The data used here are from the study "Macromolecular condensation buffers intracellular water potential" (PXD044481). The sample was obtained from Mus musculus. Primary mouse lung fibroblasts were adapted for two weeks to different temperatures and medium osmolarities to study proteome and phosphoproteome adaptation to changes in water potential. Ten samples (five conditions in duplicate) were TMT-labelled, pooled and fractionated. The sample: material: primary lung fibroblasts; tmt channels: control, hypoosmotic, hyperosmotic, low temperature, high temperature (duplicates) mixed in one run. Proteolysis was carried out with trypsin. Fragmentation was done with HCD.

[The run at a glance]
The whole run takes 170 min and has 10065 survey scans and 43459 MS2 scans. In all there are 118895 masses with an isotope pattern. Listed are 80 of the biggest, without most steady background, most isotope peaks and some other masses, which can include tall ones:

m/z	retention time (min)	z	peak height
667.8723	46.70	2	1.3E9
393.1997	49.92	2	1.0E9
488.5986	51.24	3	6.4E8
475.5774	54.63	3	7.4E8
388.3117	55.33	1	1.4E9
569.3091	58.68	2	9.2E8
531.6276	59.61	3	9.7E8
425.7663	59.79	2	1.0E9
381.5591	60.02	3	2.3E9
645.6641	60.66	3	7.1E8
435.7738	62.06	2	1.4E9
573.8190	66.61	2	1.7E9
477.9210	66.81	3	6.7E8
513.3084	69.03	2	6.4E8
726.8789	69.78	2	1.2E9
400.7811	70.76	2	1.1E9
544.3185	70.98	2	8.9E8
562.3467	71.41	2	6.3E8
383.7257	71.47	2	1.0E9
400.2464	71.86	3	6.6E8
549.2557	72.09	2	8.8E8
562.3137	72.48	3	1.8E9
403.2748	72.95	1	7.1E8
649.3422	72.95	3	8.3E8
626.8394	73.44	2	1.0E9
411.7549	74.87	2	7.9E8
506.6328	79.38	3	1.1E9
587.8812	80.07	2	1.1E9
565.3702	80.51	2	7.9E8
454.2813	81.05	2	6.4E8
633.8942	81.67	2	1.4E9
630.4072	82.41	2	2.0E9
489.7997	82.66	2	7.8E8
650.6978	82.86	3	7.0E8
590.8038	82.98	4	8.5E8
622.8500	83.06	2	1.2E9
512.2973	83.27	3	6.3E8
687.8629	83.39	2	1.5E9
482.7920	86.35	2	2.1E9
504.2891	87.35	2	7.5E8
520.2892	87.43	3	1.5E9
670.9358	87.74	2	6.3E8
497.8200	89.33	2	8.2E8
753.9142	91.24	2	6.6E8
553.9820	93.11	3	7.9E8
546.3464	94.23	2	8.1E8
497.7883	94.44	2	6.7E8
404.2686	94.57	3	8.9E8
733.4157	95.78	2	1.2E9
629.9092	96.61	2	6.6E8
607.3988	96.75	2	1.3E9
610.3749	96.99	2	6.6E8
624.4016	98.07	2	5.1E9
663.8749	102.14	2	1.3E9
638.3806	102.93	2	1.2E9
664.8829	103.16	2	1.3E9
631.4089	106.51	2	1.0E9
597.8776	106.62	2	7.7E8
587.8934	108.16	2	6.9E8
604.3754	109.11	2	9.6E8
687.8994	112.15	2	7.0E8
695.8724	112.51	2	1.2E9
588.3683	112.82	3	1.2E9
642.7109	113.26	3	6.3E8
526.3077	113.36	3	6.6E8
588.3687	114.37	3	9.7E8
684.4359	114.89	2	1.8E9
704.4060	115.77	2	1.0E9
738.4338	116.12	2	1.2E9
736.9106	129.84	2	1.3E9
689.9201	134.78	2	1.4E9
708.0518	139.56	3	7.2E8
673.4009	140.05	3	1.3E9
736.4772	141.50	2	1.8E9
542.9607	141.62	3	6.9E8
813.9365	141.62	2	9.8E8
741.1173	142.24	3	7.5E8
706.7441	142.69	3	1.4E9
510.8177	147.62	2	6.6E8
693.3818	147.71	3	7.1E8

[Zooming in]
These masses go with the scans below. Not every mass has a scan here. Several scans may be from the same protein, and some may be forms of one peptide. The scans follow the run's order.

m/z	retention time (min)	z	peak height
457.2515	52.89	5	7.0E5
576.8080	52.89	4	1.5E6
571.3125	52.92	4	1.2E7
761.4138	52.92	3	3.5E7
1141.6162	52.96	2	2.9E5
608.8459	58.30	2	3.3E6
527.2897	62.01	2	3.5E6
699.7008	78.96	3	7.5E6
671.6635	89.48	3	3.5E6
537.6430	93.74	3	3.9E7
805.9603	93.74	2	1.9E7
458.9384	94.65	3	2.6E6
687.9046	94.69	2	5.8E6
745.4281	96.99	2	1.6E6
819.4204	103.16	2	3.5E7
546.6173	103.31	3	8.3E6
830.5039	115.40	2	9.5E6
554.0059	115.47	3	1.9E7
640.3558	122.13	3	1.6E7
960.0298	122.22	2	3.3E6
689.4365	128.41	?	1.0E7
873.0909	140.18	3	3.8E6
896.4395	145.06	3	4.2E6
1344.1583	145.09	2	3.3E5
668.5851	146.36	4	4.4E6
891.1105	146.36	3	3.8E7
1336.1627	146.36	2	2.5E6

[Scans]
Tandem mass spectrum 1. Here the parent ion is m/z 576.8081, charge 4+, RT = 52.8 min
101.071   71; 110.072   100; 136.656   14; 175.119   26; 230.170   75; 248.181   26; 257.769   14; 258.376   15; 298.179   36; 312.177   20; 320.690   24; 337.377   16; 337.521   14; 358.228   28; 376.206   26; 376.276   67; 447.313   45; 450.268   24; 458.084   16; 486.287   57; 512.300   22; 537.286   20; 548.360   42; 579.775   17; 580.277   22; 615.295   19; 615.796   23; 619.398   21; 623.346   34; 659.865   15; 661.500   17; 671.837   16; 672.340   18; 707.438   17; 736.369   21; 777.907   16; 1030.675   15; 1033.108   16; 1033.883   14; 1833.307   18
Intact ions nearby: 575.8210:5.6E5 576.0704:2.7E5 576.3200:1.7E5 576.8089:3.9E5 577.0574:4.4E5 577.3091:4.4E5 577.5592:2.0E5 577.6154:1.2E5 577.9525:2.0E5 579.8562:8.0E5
ID: (tmt)-QQHQEQQALQQSATAK(tmt) and a sodium ion in place of a proton (+21.982 Da), position not fixed by the fragments 0.90
From: Early endosome antigen 1 (Eea1, Q8BL66)
Fragment ions: Imm-H = 110.072 | cleaved tag = 230.170 | Imm-Q = 101.071 | y1 = 376.276 | b2 = 486.287 | y2 = 447.313 | y3 = 548.360 | b3 = 623.346 | b1 = 358.228 | b4++ = 376.206 | b8++ isotope = 615.796 | b7++ isotope = 580.277 | y4 = 619.398 | b3++ = 312.177 | b8++ = 615.295 | b9++ isotope = 672.340 | b7++ = 579.775 | b9++ = 671.837

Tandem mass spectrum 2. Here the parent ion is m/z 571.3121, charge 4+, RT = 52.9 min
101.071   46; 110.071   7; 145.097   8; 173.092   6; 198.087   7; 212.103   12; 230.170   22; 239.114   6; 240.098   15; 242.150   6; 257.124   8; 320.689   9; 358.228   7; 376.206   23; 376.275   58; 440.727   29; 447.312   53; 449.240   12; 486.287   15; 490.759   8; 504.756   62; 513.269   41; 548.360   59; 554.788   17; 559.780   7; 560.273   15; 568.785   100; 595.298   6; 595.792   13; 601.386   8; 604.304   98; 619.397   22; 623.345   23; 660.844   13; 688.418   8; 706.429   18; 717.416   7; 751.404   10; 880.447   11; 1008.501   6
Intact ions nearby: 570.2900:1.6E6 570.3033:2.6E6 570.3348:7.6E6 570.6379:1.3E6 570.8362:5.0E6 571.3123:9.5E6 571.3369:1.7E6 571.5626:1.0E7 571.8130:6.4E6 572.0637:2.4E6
Relative to scan 1, this peptide measures about 21.98 Da lighter. The peaks in common include that scan's b1, b2, b3, b4++, y1, y2, y3 and y4. Shifted by that mass, divided by the ion's charge: that scan's b7++ to 568.785, b8++ to 604.304, b9++ to 660.844.
ID: (tmt)-QQHQEQQALQQSATAK(tmt) 0.99
From: Early endosome antigen 1 (Eea1, Q8BL66)
Fragment ions: b7++ = 568.785 | b8++ = 604.304 | b6++ = 504.756 | y3 = 548.360 | y1 = 376.275 | y2 = 447.312 | Imm-Q = 101.071 | b5++ = 440.727 | b4++ = 376.206 | b3 = 623.345 | y4 = 619.397 | cleaved tag = 230.170 | y5 = 706.429 | b7-NH3++ = 560.273 | b2 = 486.287 | b8-NH3++ = 595.792 | b9++ = 660.844 | b5 = 880.447 | b4 = 751.404 | internal-QQ = 257.124 | internal-AT-CO = 145.097 | y4-H2O = 601.386 | y5-H2O = 688.418 | b7-H2O++ = 559.780 | b1 = 358.228 | Imm-H = 110.071 | internal-LQ = 242.150 | b6 = 1008.501 | b8-H2O++ = 595.298 | internal-AT = 173.092

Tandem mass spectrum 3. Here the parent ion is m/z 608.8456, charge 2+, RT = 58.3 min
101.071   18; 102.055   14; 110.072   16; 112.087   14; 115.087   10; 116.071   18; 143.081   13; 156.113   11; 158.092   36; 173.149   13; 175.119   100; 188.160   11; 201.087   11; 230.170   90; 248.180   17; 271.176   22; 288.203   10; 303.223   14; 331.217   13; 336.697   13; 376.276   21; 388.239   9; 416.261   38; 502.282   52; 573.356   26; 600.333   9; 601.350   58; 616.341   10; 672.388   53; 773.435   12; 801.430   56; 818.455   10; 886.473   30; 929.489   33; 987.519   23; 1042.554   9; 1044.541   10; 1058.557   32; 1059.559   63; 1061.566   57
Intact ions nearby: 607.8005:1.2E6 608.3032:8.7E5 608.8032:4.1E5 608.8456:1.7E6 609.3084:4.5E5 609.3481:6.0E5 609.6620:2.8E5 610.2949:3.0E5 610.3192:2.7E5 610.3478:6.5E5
ID: (tmt)-TGNVAEQLR 0.99
From: Prostaglandin reductase 2 (Ptgr2, Q8VDQ1)
Fragment ions: y1 = 175.119 | cleaved tag = 230.170 | b4 = 601.350 | b6 = 801.430 | b5 = 672.388 | b3 = 502.282 | y3 = 416.261 | y1-NH3 = 158.092 | b7 = 929.489 | y8 = 886.473 | a4 = 573.356 | y2-NH3 = 271.176 | Imm-Q = 101.071 | Imm-R-NH3 = 112.087 | Imm-E = 102.055 | a1 = 303.223 | b1 = 331.217 | a6 = 773.435 | internal-AE = 201.087 | y2 = 288.203 | y5 = 616.341 | b2 = 388.239 | p-NH3++ = 600.333

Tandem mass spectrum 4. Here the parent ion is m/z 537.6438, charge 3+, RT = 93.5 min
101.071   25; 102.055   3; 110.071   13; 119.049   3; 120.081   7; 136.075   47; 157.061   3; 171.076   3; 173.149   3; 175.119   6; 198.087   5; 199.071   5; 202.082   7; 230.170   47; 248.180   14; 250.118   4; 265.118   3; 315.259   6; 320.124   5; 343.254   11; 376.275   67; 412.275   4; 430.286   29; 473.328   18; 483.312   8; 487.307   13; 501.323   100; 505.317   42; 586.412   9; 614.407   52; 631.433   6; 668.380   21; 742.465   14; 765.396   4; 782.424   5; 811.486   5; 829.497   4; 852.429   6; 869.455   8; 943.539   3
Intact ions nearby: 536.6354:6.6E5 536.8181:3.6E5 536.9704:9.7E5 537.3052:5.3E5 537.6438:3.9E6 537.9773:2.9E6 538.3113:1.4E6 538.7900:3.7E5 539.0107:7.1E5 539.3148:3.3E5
ID: (tmt)-LSALQSNYEK(tmt) 0.99
From: Early endosome antigen 1 (Eea1, Q8BL66)
Fragment ions: b3 = 501.323 | y1 = 376.275 | b4 = 614.407 | cleaved tag = 230.170 | Imm-Y = 136.075 | y2 = 505.317 | b2 = 430.286 | Imm-Q = 101.071 | y3 = 668.380 | a3 = 473.328 | b5 = 742.465 | y2-H2O = 487.307 | b1 = 343.254 | a4 = 586.412 | b3-H2O = 483.312 | y5 = 869.455 | internal-SN = 202.082 | y5-NH3 = 852.429 | a1 = 315.259 | b6-H2O = 811.486 | y4 = 782.424 | b2-H2O = 412.275 | y4-NH3 = 765.396 | b6 = 829.497 | Imm-E = 102.055 | b7 = 943.539

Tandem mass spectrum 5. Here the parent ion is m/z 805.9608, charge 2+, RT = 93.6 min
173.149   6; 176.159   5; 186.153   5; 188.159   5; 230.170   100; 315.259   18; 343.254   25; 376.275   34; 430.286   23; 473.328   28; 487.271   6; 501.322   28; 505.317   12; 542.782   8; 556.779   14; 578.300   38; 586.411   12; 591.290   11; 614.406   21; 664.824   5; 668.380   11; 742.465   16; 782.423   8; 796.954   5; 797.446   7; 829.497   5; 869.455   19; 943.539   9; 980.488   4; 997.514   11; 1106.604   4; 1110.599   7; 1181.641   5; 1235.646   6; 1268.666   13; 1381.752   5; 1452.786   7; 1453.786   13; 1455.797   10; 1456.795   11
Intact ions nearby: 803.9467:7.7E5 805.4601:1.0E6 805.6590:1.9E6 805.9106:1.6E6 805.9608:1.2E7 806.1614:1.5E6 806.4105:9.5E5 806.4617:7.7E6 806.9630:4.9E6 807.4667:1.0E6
The same neutral mass as scan 4, at another charge and at about the same time. Shared peaks include that scan's b5, b6, b7, y1, y2, y3, y4 and y5.
ID: (tmt)-LSALQSNYEK(tmt) 0.99
From: Early endosome antigen 1 (Eea1, Q8BL66)
Fragment ions: cleaved tag = 230.170 | y1 = 376.275 | b3 = 501.322 | a3 = 473.328 | b1 = 343.254 | b2 = 430.286 | b4 = 614.406 | y5 = 869.455 | a1 = 315.259 | b5 = 742.465 | y9 = 1268.666 | a4 = 586.411 | y2 = 505.317 | y6 = 997.514 | y3 = 668.380 | b7 = 943.539 | y4 = 782.423 | y7 = 1110.599 | p-NH3++ = 797.446 | b9 = 1235.646 | b6 = 829.497 | p-H2O++ = 796.954 | y8 = 1181.641 | y6-NH3 = 980.488 | b8 = 1106.604

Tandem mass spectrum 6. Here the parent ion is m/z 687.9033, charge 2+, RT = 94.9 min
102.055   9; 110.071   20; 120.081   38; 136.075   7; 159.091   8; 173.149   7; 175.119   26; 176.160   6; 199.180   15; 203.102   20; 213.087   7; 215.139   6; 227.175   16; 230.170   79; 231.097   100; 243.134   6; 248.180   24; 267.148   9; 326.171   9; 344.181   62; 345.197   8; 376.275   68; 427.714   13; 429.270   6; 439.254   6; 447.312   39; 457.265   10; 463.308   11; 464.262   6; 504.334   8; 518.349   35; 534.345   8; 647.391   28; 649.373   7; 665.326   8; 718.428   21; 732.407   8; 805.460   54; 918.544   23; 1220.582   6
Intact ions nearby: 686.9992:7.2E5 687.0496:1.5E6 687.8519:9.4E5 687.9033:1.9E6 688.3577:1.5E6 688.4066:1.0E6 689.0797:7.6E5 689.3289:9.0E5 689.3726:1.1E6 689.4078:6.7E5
ID: TELLLSAEAAK(tmt) 0.99
From: Early endosome antigen 1 (Eea1, Q8BL66)
Fragment ions: b2 = 231.097 | cleaved tag = 230.170 | y1 = 376.275 | b3 = 344.181 | y6 = 805.460 | y2 = 447.312 | y3 = 518.349 | y4 = 647.391 | y7 = 918.544 | y5 = 718.428 | a2 = 203.102 | internal-LL = 227.175 | internal-LL-CO = 199.180 | b4 = 457.265 | b3-H2O = 326.171 | Imm-E = 102.055 | b2-H2O = 213.087 | internal-EL = 243.134 | a4 = 429.270 | internal-EL-CO = 215.139 | b4-H2O = 439.254

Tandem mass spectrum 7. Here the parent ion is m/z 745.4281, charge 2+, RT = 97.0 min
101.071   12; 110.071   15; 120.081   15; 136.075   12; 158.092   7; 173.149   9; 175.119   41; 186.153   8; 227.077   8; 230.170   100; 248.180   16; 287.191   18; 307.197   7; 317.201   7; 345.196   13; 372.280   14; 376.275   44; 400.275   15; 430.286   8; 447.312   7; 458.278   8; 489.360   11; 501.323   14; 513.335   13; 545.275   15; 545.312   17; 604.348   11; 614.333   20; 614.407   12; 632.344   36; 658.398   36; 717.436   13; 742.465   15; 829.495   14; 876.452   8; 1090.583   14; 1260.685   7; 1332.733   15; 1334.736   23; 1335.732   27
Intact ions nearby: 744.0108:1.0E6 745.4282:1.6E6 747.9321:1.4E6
ID: (tmt)-GITLQSITGSQR 0.99
From: E3 ubiquitin-protein ligase DZIP3 (Dzip3, Q7TPV2)
Fragment ions: cleaved tag = 230.170 | y1 = 175.119 | b1 = 287.191 | b5 = 742.465 | b2 = 400.275 | b3 = 501.323 | y10 = 1090.583 | a2 = 372.280 | b6 = 829.495 | Imm-Q = 101.071 | b4 = 614.407 | y8 = 876.452 | y1-NH3 = 158.092

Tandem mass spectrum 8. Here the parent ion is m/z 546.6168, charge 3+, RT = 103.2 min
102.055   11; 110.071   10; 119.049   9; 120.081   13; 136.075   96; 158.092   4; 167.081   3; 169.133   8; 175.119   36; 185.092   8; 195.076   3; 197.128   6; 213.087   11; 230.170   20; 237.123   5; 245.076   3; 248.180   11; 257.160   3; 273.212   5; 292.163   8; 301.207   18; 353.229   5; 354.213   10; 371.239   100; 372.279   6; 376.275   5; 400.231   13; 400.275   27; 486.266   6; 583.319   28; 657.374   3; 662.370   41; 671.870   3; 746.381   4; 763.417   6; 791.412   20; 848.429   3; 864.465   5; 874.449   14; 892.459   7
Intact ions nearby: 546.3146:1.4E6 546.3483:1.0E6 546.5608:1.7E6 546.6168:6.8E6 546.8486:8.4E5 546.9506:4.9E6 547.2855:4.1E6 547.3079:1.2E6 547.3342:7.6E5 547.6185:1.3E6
ID: (tmt)-AVFDETYPDPVR 0.99
From: Alanine--tRNA ligase, cytoplasmic (Aars1, Q8BGQ7)
Fragment ions: y3 = 371.239 | Imm-Y = 136.075 | b4 = 662.370 | y1 = 175.119 | y5 = 583.319 | b2 = 400.275 | b5 = 791.412 | cleaved tag = 230.170 | b1 = 301.207 | b6-H2O = 874.449 | Imm-F = 120.081 | Imm-E = 102.055 | internal-PD = 213.087 | y3-NH3 = 354.213 | y5++ = 292.163 | internal-PV-CO = 169.133 | internal-PD-CO = 185.092 | b6 = 892.459 | a5 = 763.417 | y4 = 486.266 | internal-PV = 197.128 | a2 = 372.279 | a1 = 273.212 | a6 = 864.465 | y3-H2O = 353.229 | y6 = 746.381 | y1-NH3 = 158.092 | internal-DE = 245.076 | y2-NH3 = 257.160

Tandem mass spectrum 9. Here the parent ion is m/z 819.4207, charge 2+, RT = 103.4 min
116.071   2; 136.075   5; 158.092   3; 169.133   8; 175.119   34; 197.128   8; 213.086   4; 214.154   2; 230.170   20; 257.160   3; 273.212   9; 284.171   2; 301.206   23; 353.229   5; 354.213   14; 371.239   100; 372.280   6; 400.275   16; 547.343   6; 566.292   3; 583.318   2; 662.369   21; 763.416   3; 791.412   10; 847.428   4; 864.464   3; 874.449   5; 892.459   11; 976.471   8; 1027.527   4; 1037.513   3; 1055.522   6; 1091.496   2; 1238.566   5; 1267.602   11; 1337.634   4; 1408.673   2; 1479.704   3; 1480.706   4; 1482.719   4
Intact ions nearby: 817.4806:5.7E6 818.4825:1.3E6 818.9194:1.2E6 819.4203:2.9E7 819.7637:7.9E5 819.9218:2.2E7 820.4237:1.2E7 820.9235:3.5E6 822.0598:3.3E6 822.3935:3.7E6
Same neutral mass as scan 8, at another charge and at about the same time. The peaks in common include that scan's b1, b2, b4, b5, b6, y1, y3 and y5.
ID: (tmt)-AVFDETYPDPVR 0.99
From: Alanine--tRNA ligase, cytoplasmic (Aars1, Q8BGQ7)
Fragment ions: y3 = 371.239 | y1 = 175.119 | b1 = 301.206 | b4 = 662.369 | cleaved tag = 230.170 | b2 = 400.275 | y3-NH3 = 354.213 | b9 = 1267.602 | b6 = 892.459 | b5 = 791.412 | a1 = 273.212 | internal-PV-CO = 169.133 | y8 = 976.471 | internal-PV = 197.128 | b7 = 1055.522 | a2 = 372.280 | b3 = 547.343 | Imm-Y = 136.075 | y3-H2O = 353.229 | b6-H2O = 874.449 | y10 = 1238.566 | a7 = 1027.527 | internal-PD = 213.086 | y11 = 1337.634 | y7 = 847.428 | b7-H2O = 1037.513 | y2-NH3 = 257.160 | y5-NH3 = 566.292 | a6 = 864.464 | a5 = 763.416 | y1-NH3 = 158.092 | y5 = 583.318 | y9 = 1091.496

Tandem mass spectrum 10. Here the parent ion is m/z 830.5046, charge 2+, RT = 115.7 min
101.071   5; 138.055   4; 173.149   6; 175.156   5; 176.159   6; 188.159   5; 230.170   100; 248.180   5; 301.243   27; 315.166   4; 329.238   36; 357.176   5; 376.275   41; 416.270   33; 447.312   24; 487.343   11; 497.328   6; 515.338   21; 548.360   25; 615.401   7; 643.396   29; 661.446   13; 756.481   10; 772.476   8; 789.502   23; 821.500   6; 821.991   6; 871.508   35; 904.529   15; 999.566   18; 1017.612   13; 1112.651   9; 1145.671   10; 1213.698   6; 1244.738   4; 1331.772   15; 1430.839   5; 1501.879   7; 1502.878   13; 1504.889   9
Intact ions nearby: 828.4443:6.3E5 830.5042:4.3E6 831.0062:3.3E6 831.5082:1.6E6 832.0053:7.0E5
ID: (tmt)-VSVQLDQLTAK(tmt) 0.99
From: Early endosome antigen 1 (Eea1, Q8BL66)
Fragment ions: cleaved tag = 230.170 | y1 = 376.275 | b1 = 329.238 | b6 = 871.508 | b2 = 416.270 | b4 = 643.396 | a1 = 301.243 | y3 = 548.360 | y2 = 447.312 | y5 = 789.502 | b3 = 515.338 | b7 = 999.566 | y6 = 904.529 | y10 = 1331.772 | y4 = 661.446 | y7 = 1017.612 | a3 = 487.343 | b5 = 756.481 | y8 = 1145.671 | b8 = 1112.651 | y5-NH3 = 772.476 | a4 = 615.401 | p-H2O++ = 821.500 | b9 = 1213.698 | p-NH3++ = 821.991 | b3-H2O = 497.328 | internal-QLD = 357.176 | Imm-Q = 101.071 | y9 = 1244.738 | internal-SVQ = 315.166

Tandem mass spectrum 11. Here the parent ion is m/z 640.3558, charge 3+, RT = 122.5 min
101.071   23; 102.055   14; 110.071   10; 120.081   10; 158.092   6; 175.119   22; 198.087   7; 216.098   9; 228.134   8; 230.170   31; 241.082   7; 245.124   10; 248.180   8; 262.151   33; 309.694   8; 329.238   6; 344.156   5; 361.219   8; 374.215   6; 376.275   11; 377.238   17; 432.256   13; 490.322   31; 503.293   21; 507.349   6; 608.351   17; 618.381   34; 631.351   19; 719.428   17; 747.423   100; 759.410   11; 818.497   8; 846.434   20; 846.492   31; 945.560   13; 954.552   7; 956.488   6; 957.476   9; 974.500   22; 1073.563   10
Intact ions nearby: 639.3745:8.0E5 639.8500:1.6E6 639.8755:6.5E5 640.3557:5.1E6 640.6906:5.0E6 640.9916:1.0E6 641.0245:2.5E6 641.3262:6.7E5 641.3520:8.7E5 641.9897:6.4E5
ID: (tmt)-FIQEVVQSQQAAVSR 0.99
From: Rho guanine nucleotide exchange factor 1 (Arhgef1, Q61210)
Fragment ions: b4 = 747.423 | b3 = 618.381 | y2 = 262.151 | b5 = 846.492 | b2 = 490.322 | cleaved tag = 230.170 | Imm-Q = 101.071 | y1 = 175.119 | y9 = 974.500 | y5 = 503.293 | y8 = 846.434 | y6 = 631.351 | b1 = 377.238 | a4 = 719.428 | Imm-E = 102.055 | b6 = 945.560 | y4 = 432.256 | y7 = 759.410 | Imm-F = 120.081 | y2-NH3 = 245.124 | y10 = 1073.563 | internal-QS = 216.098 | y9-NH3 = 957.476 | a5 = 818.497 | internal-VQ = 228.134 | y3 = 361.219 | internal-QS-H2O = 198.087 | y9-H2O = 956.488 | y1-NH3 = 158.092 | internal-QSQ = 344.156

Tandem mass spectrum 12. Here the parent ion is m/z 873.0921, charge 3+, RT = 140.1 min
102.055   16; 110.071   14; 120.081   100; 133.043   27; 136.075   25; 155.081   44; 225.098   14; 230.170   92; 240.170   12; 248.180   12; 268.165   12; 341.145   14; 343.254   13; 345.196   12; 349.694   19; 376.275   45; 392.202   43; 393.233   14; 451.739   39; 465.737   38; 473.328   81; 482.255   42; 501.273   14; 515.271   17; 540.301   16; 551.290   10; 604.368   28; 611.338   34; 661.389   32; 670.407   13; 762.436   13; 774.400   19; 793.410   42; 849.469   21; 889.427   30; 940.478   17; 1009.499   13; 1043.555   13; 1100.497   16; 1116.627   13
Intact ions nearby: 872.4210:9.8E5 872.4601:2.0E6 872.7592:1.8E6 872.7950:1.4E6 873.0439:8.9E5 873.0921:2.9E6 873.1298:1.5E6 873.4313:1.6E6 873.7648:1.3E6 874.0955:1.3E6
ID: (tmt)-IMGFDFC(cam)VSSSNPSEQEPK(tmt) 0.90
From: SCY1-like protein 2 (Scyl2, Q8CFE4)
Fragment ions: Imm-F = 120.081 | cleaved tag = 230.170 | y2 = 473.328 | y1 = 376.275 | b5 = 793.410 | Imm-C(cam) = 133.043 | b6 = 940.478 | Imm-E = 102.055 | b1 = 343.254 | y7 = 1043.555

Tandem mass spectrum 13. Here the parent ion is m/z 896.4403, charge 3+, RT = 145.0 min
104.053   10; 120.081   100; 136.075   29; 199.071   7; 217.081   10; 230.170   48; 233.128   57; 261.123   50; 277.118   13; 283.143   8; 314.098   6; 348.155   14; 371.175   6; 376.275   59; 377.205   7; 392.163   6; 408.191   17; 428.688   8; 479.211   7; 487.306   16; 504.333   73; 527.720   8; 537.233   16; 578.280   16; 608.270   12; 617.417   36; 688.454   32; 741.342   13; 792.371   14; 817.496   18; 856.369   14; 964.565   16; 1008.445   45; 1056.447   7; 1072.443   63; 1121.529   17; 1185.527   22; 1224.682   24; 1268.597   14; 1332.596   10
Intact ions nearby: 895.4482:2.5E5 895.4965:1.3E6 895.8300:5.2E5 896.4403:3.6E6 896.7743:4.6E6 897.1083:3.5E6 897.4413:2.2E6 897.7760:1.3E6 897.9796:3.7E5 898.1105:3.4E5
ID: (tmt)-M(ox)SNYDTDLFMPYFEAIQK(tmt) 0.99
From: Alanine--tRNA ligase, cytoplasmic (Aars1, Q8BGQ7)
Fragment ions: Imm-F = 120.081 | y2 = 504.333 | b7 = 1072.443 | y1 = 376.275 | internal-PY-CO = 233.128 | internal-PY = 261.123 | cleaved tag = 230.170 | b7-CH4SO = 1008.445 | y3 = 617.417 | y4 = 688.454 | Imm-Y = 136.075 | y8 = 1224.682 | b8 = 1185.527 | y5 = 817.496 | internal-PYF = 408.191 | b8-CH4SO = 1121.529 | y6 = 964.565 | b3 = 578.280 | internal-PYFE = 537.233 | y2-NH3 = 487.306 | internal-FEA = 348.155 | b5 = 856.369 | b9-CH4SO = 1268.597 | b5-CH4SO = 792.371 | b4 = 741.342 | internal-FE = 277.118 | internal-PYFEA = 608.270 | b9 = 1332.596 | internal-DT = 217.081 | Imm-M = 104.053 | b1 = 377.205 | internal-DT-H2O = 199.071 | internal-MPY = 392.163

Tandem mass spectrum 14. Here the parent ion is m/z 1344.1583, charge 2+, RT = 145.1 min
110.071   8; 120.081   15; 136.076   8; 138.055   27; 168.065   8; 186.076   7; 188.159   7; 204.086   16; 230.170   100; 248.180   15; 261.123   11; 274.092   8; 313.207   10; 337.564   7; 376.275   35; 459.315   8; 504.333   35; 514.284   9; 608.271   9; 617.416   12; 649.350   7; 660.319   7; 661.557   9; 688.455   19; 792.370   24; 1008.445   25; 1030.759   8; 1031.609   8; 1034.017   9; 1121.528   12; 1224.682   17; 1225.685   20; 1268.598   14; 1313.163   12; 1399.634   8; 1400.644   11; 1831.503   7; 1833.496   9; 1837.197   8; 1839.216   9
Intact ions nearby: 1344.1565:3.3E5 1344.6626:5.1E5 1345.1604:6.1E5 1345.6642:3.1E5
The same neutral mass as scan 13, at another charge and at about the same time. Recurring here: scan 13's y1, y2, y3, y4 and y8.
ID: (tmt)-M(ox)SNYDTDLFMPYFEAIQK(tmt) 0.65; alternatively (tmt)-MSNYDTDLFM(ox)PYFEAIQK(tmt) 0.25
The fragments leave the site open.
From: Alanine--tRNA ligase, cytoplasmic (Aars1, Q8BGQ7)
Fragment ions (top candidate): cleaved tag = 230.170 | y2 = 504.333 | y1 = 376.275 | b7-CH4SO = 1008.445 | b5-CH4SO = 792.370 | y8 isotope = 1225.685 | y4 = 688.455 | y8 = 1224.682 | Imm-F = 120.081 | b9-CH4SO = 1268.598 | y3 = 617.416 | b8-CH4SO = 1121.528 | b10-CH4SO isotope = 1400.644 | b3-CH4SO = 514.284 | internal-PYFEA = 608.271 | b10-CH4SO = 1399.634 | Imm-Y = 136.076

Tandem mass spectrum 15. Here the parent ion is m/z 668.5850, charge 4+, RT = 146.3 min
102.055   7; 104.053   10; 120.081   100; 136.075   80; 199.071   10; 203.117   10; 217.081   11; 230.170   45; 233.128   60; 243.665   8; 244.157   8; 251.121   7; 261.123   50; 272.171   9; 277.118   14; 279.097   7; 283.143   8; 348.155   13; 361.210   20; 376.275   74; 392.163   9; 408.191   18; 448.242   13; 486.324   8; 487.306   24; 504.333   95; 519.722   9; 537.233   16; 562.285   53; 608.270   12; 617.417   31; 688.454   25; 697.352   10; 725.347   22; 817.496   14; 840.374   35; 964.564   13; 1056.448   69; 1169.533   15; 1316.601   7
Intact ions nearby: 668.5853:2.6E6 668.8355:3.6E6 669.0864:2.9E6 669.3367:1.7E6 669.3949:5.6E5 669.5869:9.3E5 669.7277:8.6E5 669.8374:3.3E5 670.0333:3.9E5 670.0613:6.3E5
Against scan 13, the neutral mass is about 15.99 Da lighter. Shared peaks include scan 13's y1, y2, y3, y4, y5 and y6. Shifted by that mass: that scan's b1 to 361.210, b3 to 562.285, b4 to 725.347, b5 to 840.374, b7 to 1056.448.
ID: (tmt)-MSNYDTDLFMPYFEAIQK(tmt) 0.99
From: Alanine--tRNA ligase, cytoplasmic (Aars1, Q8BGQ7)
Fragment ions: Imm-F = 120.081 | y2 = 504.333 | Imm-Y = 136.075 | y1 = 376.275 | b7 = 1056.448 | internal-PY-CO = 233.128 | b3 = 562.285 | internal-PY = 261.123 | cleaved tag = 230.170 | b5 = 840.374 | y3 = 617.417 | y4 = 688.454 | y2-NH3 = 487.306 | b4 = 725.347 | b1 = 361.210 | internal-PYF = 408.191 | internal-PYFE = 537.233 | b8 = 1169.533 | internal-FE = 277.118 | y5 = 817.496 | internal-FEA = 348.155 | b2 = 448.242 | y6 = 964.564 | internal-PYFEA = 608.270 | internal-DT = 217.081 | internal-DT-H2O = 199.071 | Imm-M = 104.053 | a4 = 697.352 | internal-MPY = 392.163 | y2-NH3++ = 244.157 | y2-H2O = 486.324 | b9 = 1316.601 | Imm-E = 102.055 | internal-YD = 279.097

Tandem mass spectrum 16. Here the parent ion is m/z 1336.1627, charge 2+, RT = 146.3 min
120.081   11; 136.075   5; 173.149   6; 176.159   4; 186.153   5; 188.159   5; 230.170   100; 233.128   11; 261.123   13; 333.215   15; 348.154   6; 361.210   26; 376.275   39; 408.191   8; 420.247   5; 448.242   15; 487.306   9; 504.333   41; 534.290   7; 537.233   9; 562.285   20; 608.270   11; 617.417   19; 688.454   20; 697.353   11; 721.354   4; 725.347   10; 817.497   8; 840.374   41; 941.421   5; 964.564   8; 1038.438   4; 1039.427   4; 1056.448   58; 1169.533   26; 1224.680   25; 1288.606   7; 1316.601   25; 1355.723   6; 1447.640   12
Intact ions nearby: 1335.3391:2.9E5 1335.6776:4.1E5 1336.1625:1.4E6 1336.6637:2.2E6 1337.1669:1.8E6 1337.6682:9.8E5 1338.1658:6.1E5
The same neutral mass as scan 15, at another charge and at about the same time. The peaks in common include that scan's b8, b9, y1, y2, y3, y4, y5 and y6.
ID: (tmt)-MSNYDTDLFMPYFEAIQK(tmt) 0.99
From: Alanine--tRNA ligase, cytoplasmic (Aars1, Q8BGQ7)
Fragment ions: cleaved tag = 230.170 | b7 = 1056.448 | y2 = 504.333 | b5 = 840.374 | y1 = 376.275 | b1 = 361.210 | b8 = 1169.533 | b9 = 1316.601 | y8 = 1224.680 | y4 = 688.454 | b3 = 562.285 | y3 = 617.417 | b2 = 448.242 | a1 = 333.215 | internal-PY = 261.123 | b10 = 1447.640 | internal-PYFEA = 608.270 | internal-PY-CO = 233.128 | a4 = 697.353 | Imm-F = 120.081 | b4 = 725.347 | internal-PYFE = 537.233 | y2-NH3 = 487.306 | y6 = 964.564 | y5 = 817.497 | internal-PYF = 408.191 | a9 = 1288.606 | a3 = 534.290 | y9 = 1355.723 | internal-FEA = 348.154 | a2 = 420.247 | b6 = 941.421 | Imm-Y = 136.075 | b7-H2O = 1038.438 | b7-NH3 = 1039.427 | internal-PYFEAI = 721.354

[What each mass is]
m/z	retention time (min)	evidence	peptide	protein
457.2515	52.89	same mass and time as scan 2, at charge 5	(tmt)-QQHQEQQALQQSATAK(tmt)	Eea1
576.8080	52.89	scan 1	(tmt)-QQHQEQQALQQSATAK(tmt) + a sodium ion in place of a proton (+21.982 Da) (site open)	Eea1
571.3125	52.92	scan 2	(tmt)-QQHQEQQALQQSATAK(tmt)	Eea1
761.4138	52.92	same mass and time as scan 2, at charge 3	(tmt)-QQHQEQQALQQSATAK(tmt)	Eea1
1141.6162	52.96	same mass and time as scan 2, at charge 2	(tmt)-QQHQEQQALQQSATAK(tmt)	Eea1
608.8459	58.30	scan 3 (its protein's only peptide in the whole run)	(tmt)-TGNVAEQLR	Ptgr2 (rests on one peptide)
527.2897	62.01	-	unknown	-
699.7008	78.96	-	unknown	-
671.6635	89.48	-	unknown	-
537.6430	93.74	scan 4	(tmt)-LSALQSNYEK(tmt)	Eea1
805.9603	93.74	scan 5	(tmt)-LSALQSNYEK(tmt)	Eea1
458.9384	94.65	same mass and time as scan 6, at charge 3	TELLLSAEAAK(tmt)	Eea1
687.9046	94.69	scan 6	TELLLSAEAAK(tmt)	Eea1
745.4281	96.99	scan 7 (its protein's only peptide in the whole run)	(tmt)-GITLQSITGSQR	Dzip3 (rests on one peptide)
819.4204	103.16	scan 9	(tmt)-AVFDETYPDPVR	Aars1
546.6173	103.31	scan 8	(tmt)-AVFDETYPDPVR	Aars1
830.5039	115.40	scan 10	(tmt)-VSVQLDQLTAK(tmt)	Eea1
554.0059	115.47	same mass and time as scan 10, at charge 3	(tmt)-VSVQLDQLTAK(tmt)	Eea1
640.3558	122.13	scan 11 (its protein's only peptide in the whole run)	(tmt)-FIQEVVQSQQAAVSR	Arhgef1 (rests on one peptide)
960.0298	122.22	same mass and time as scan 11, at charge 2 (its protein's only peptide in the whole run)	(tmt)-FIQEVVQSQQAAVSR	Arhgef1 (rests on one peptide)
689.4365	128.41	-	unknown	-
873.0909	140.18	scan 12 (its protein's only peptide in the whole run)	(tmt)-IMGFDFC(cam)VSSSNPSEQEPK(tmt)	Scyl2 (rests on one peptide)
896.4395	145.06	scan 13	(tmt)-M(ox)SNYDTDLFMPYFEAIQK(tmt)	Aars1
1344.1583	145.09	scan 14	(tmt)-M(ox)SNYDTDLFMPYFEAIQK(tmt) (site uncertain)	Aars1
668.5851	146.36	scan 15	(tmt)-MSNYDTDLFMPYFEAIQK(tmt)	Aars1
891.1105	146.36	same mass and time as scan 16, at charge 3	(tmt)-MSNYDTDLFMPYFEAIQK(tmt)	Aars1
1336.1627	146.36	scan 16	(tmt)-MSNYDTDLFMPYFEAIQK(tmt)	Aars1

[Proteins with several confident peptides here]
- Scans 1, 2, 4, 5, 6 and 10: 4 peptides of Early endosome antigen 1 (Eea1, Q8BL66). These scans cover residues 488-503, 648-658, 686-696 and 1014-1023 of its 1411 residues.
- Scans 8, 9, 13, 14, 15 and 16: 2 peptides of Alanine--tRNA ligase, cytoplasmic (Aars1, Q8BGQ7). These scans cover residues 255-272 and 684-695 of its 968 residues.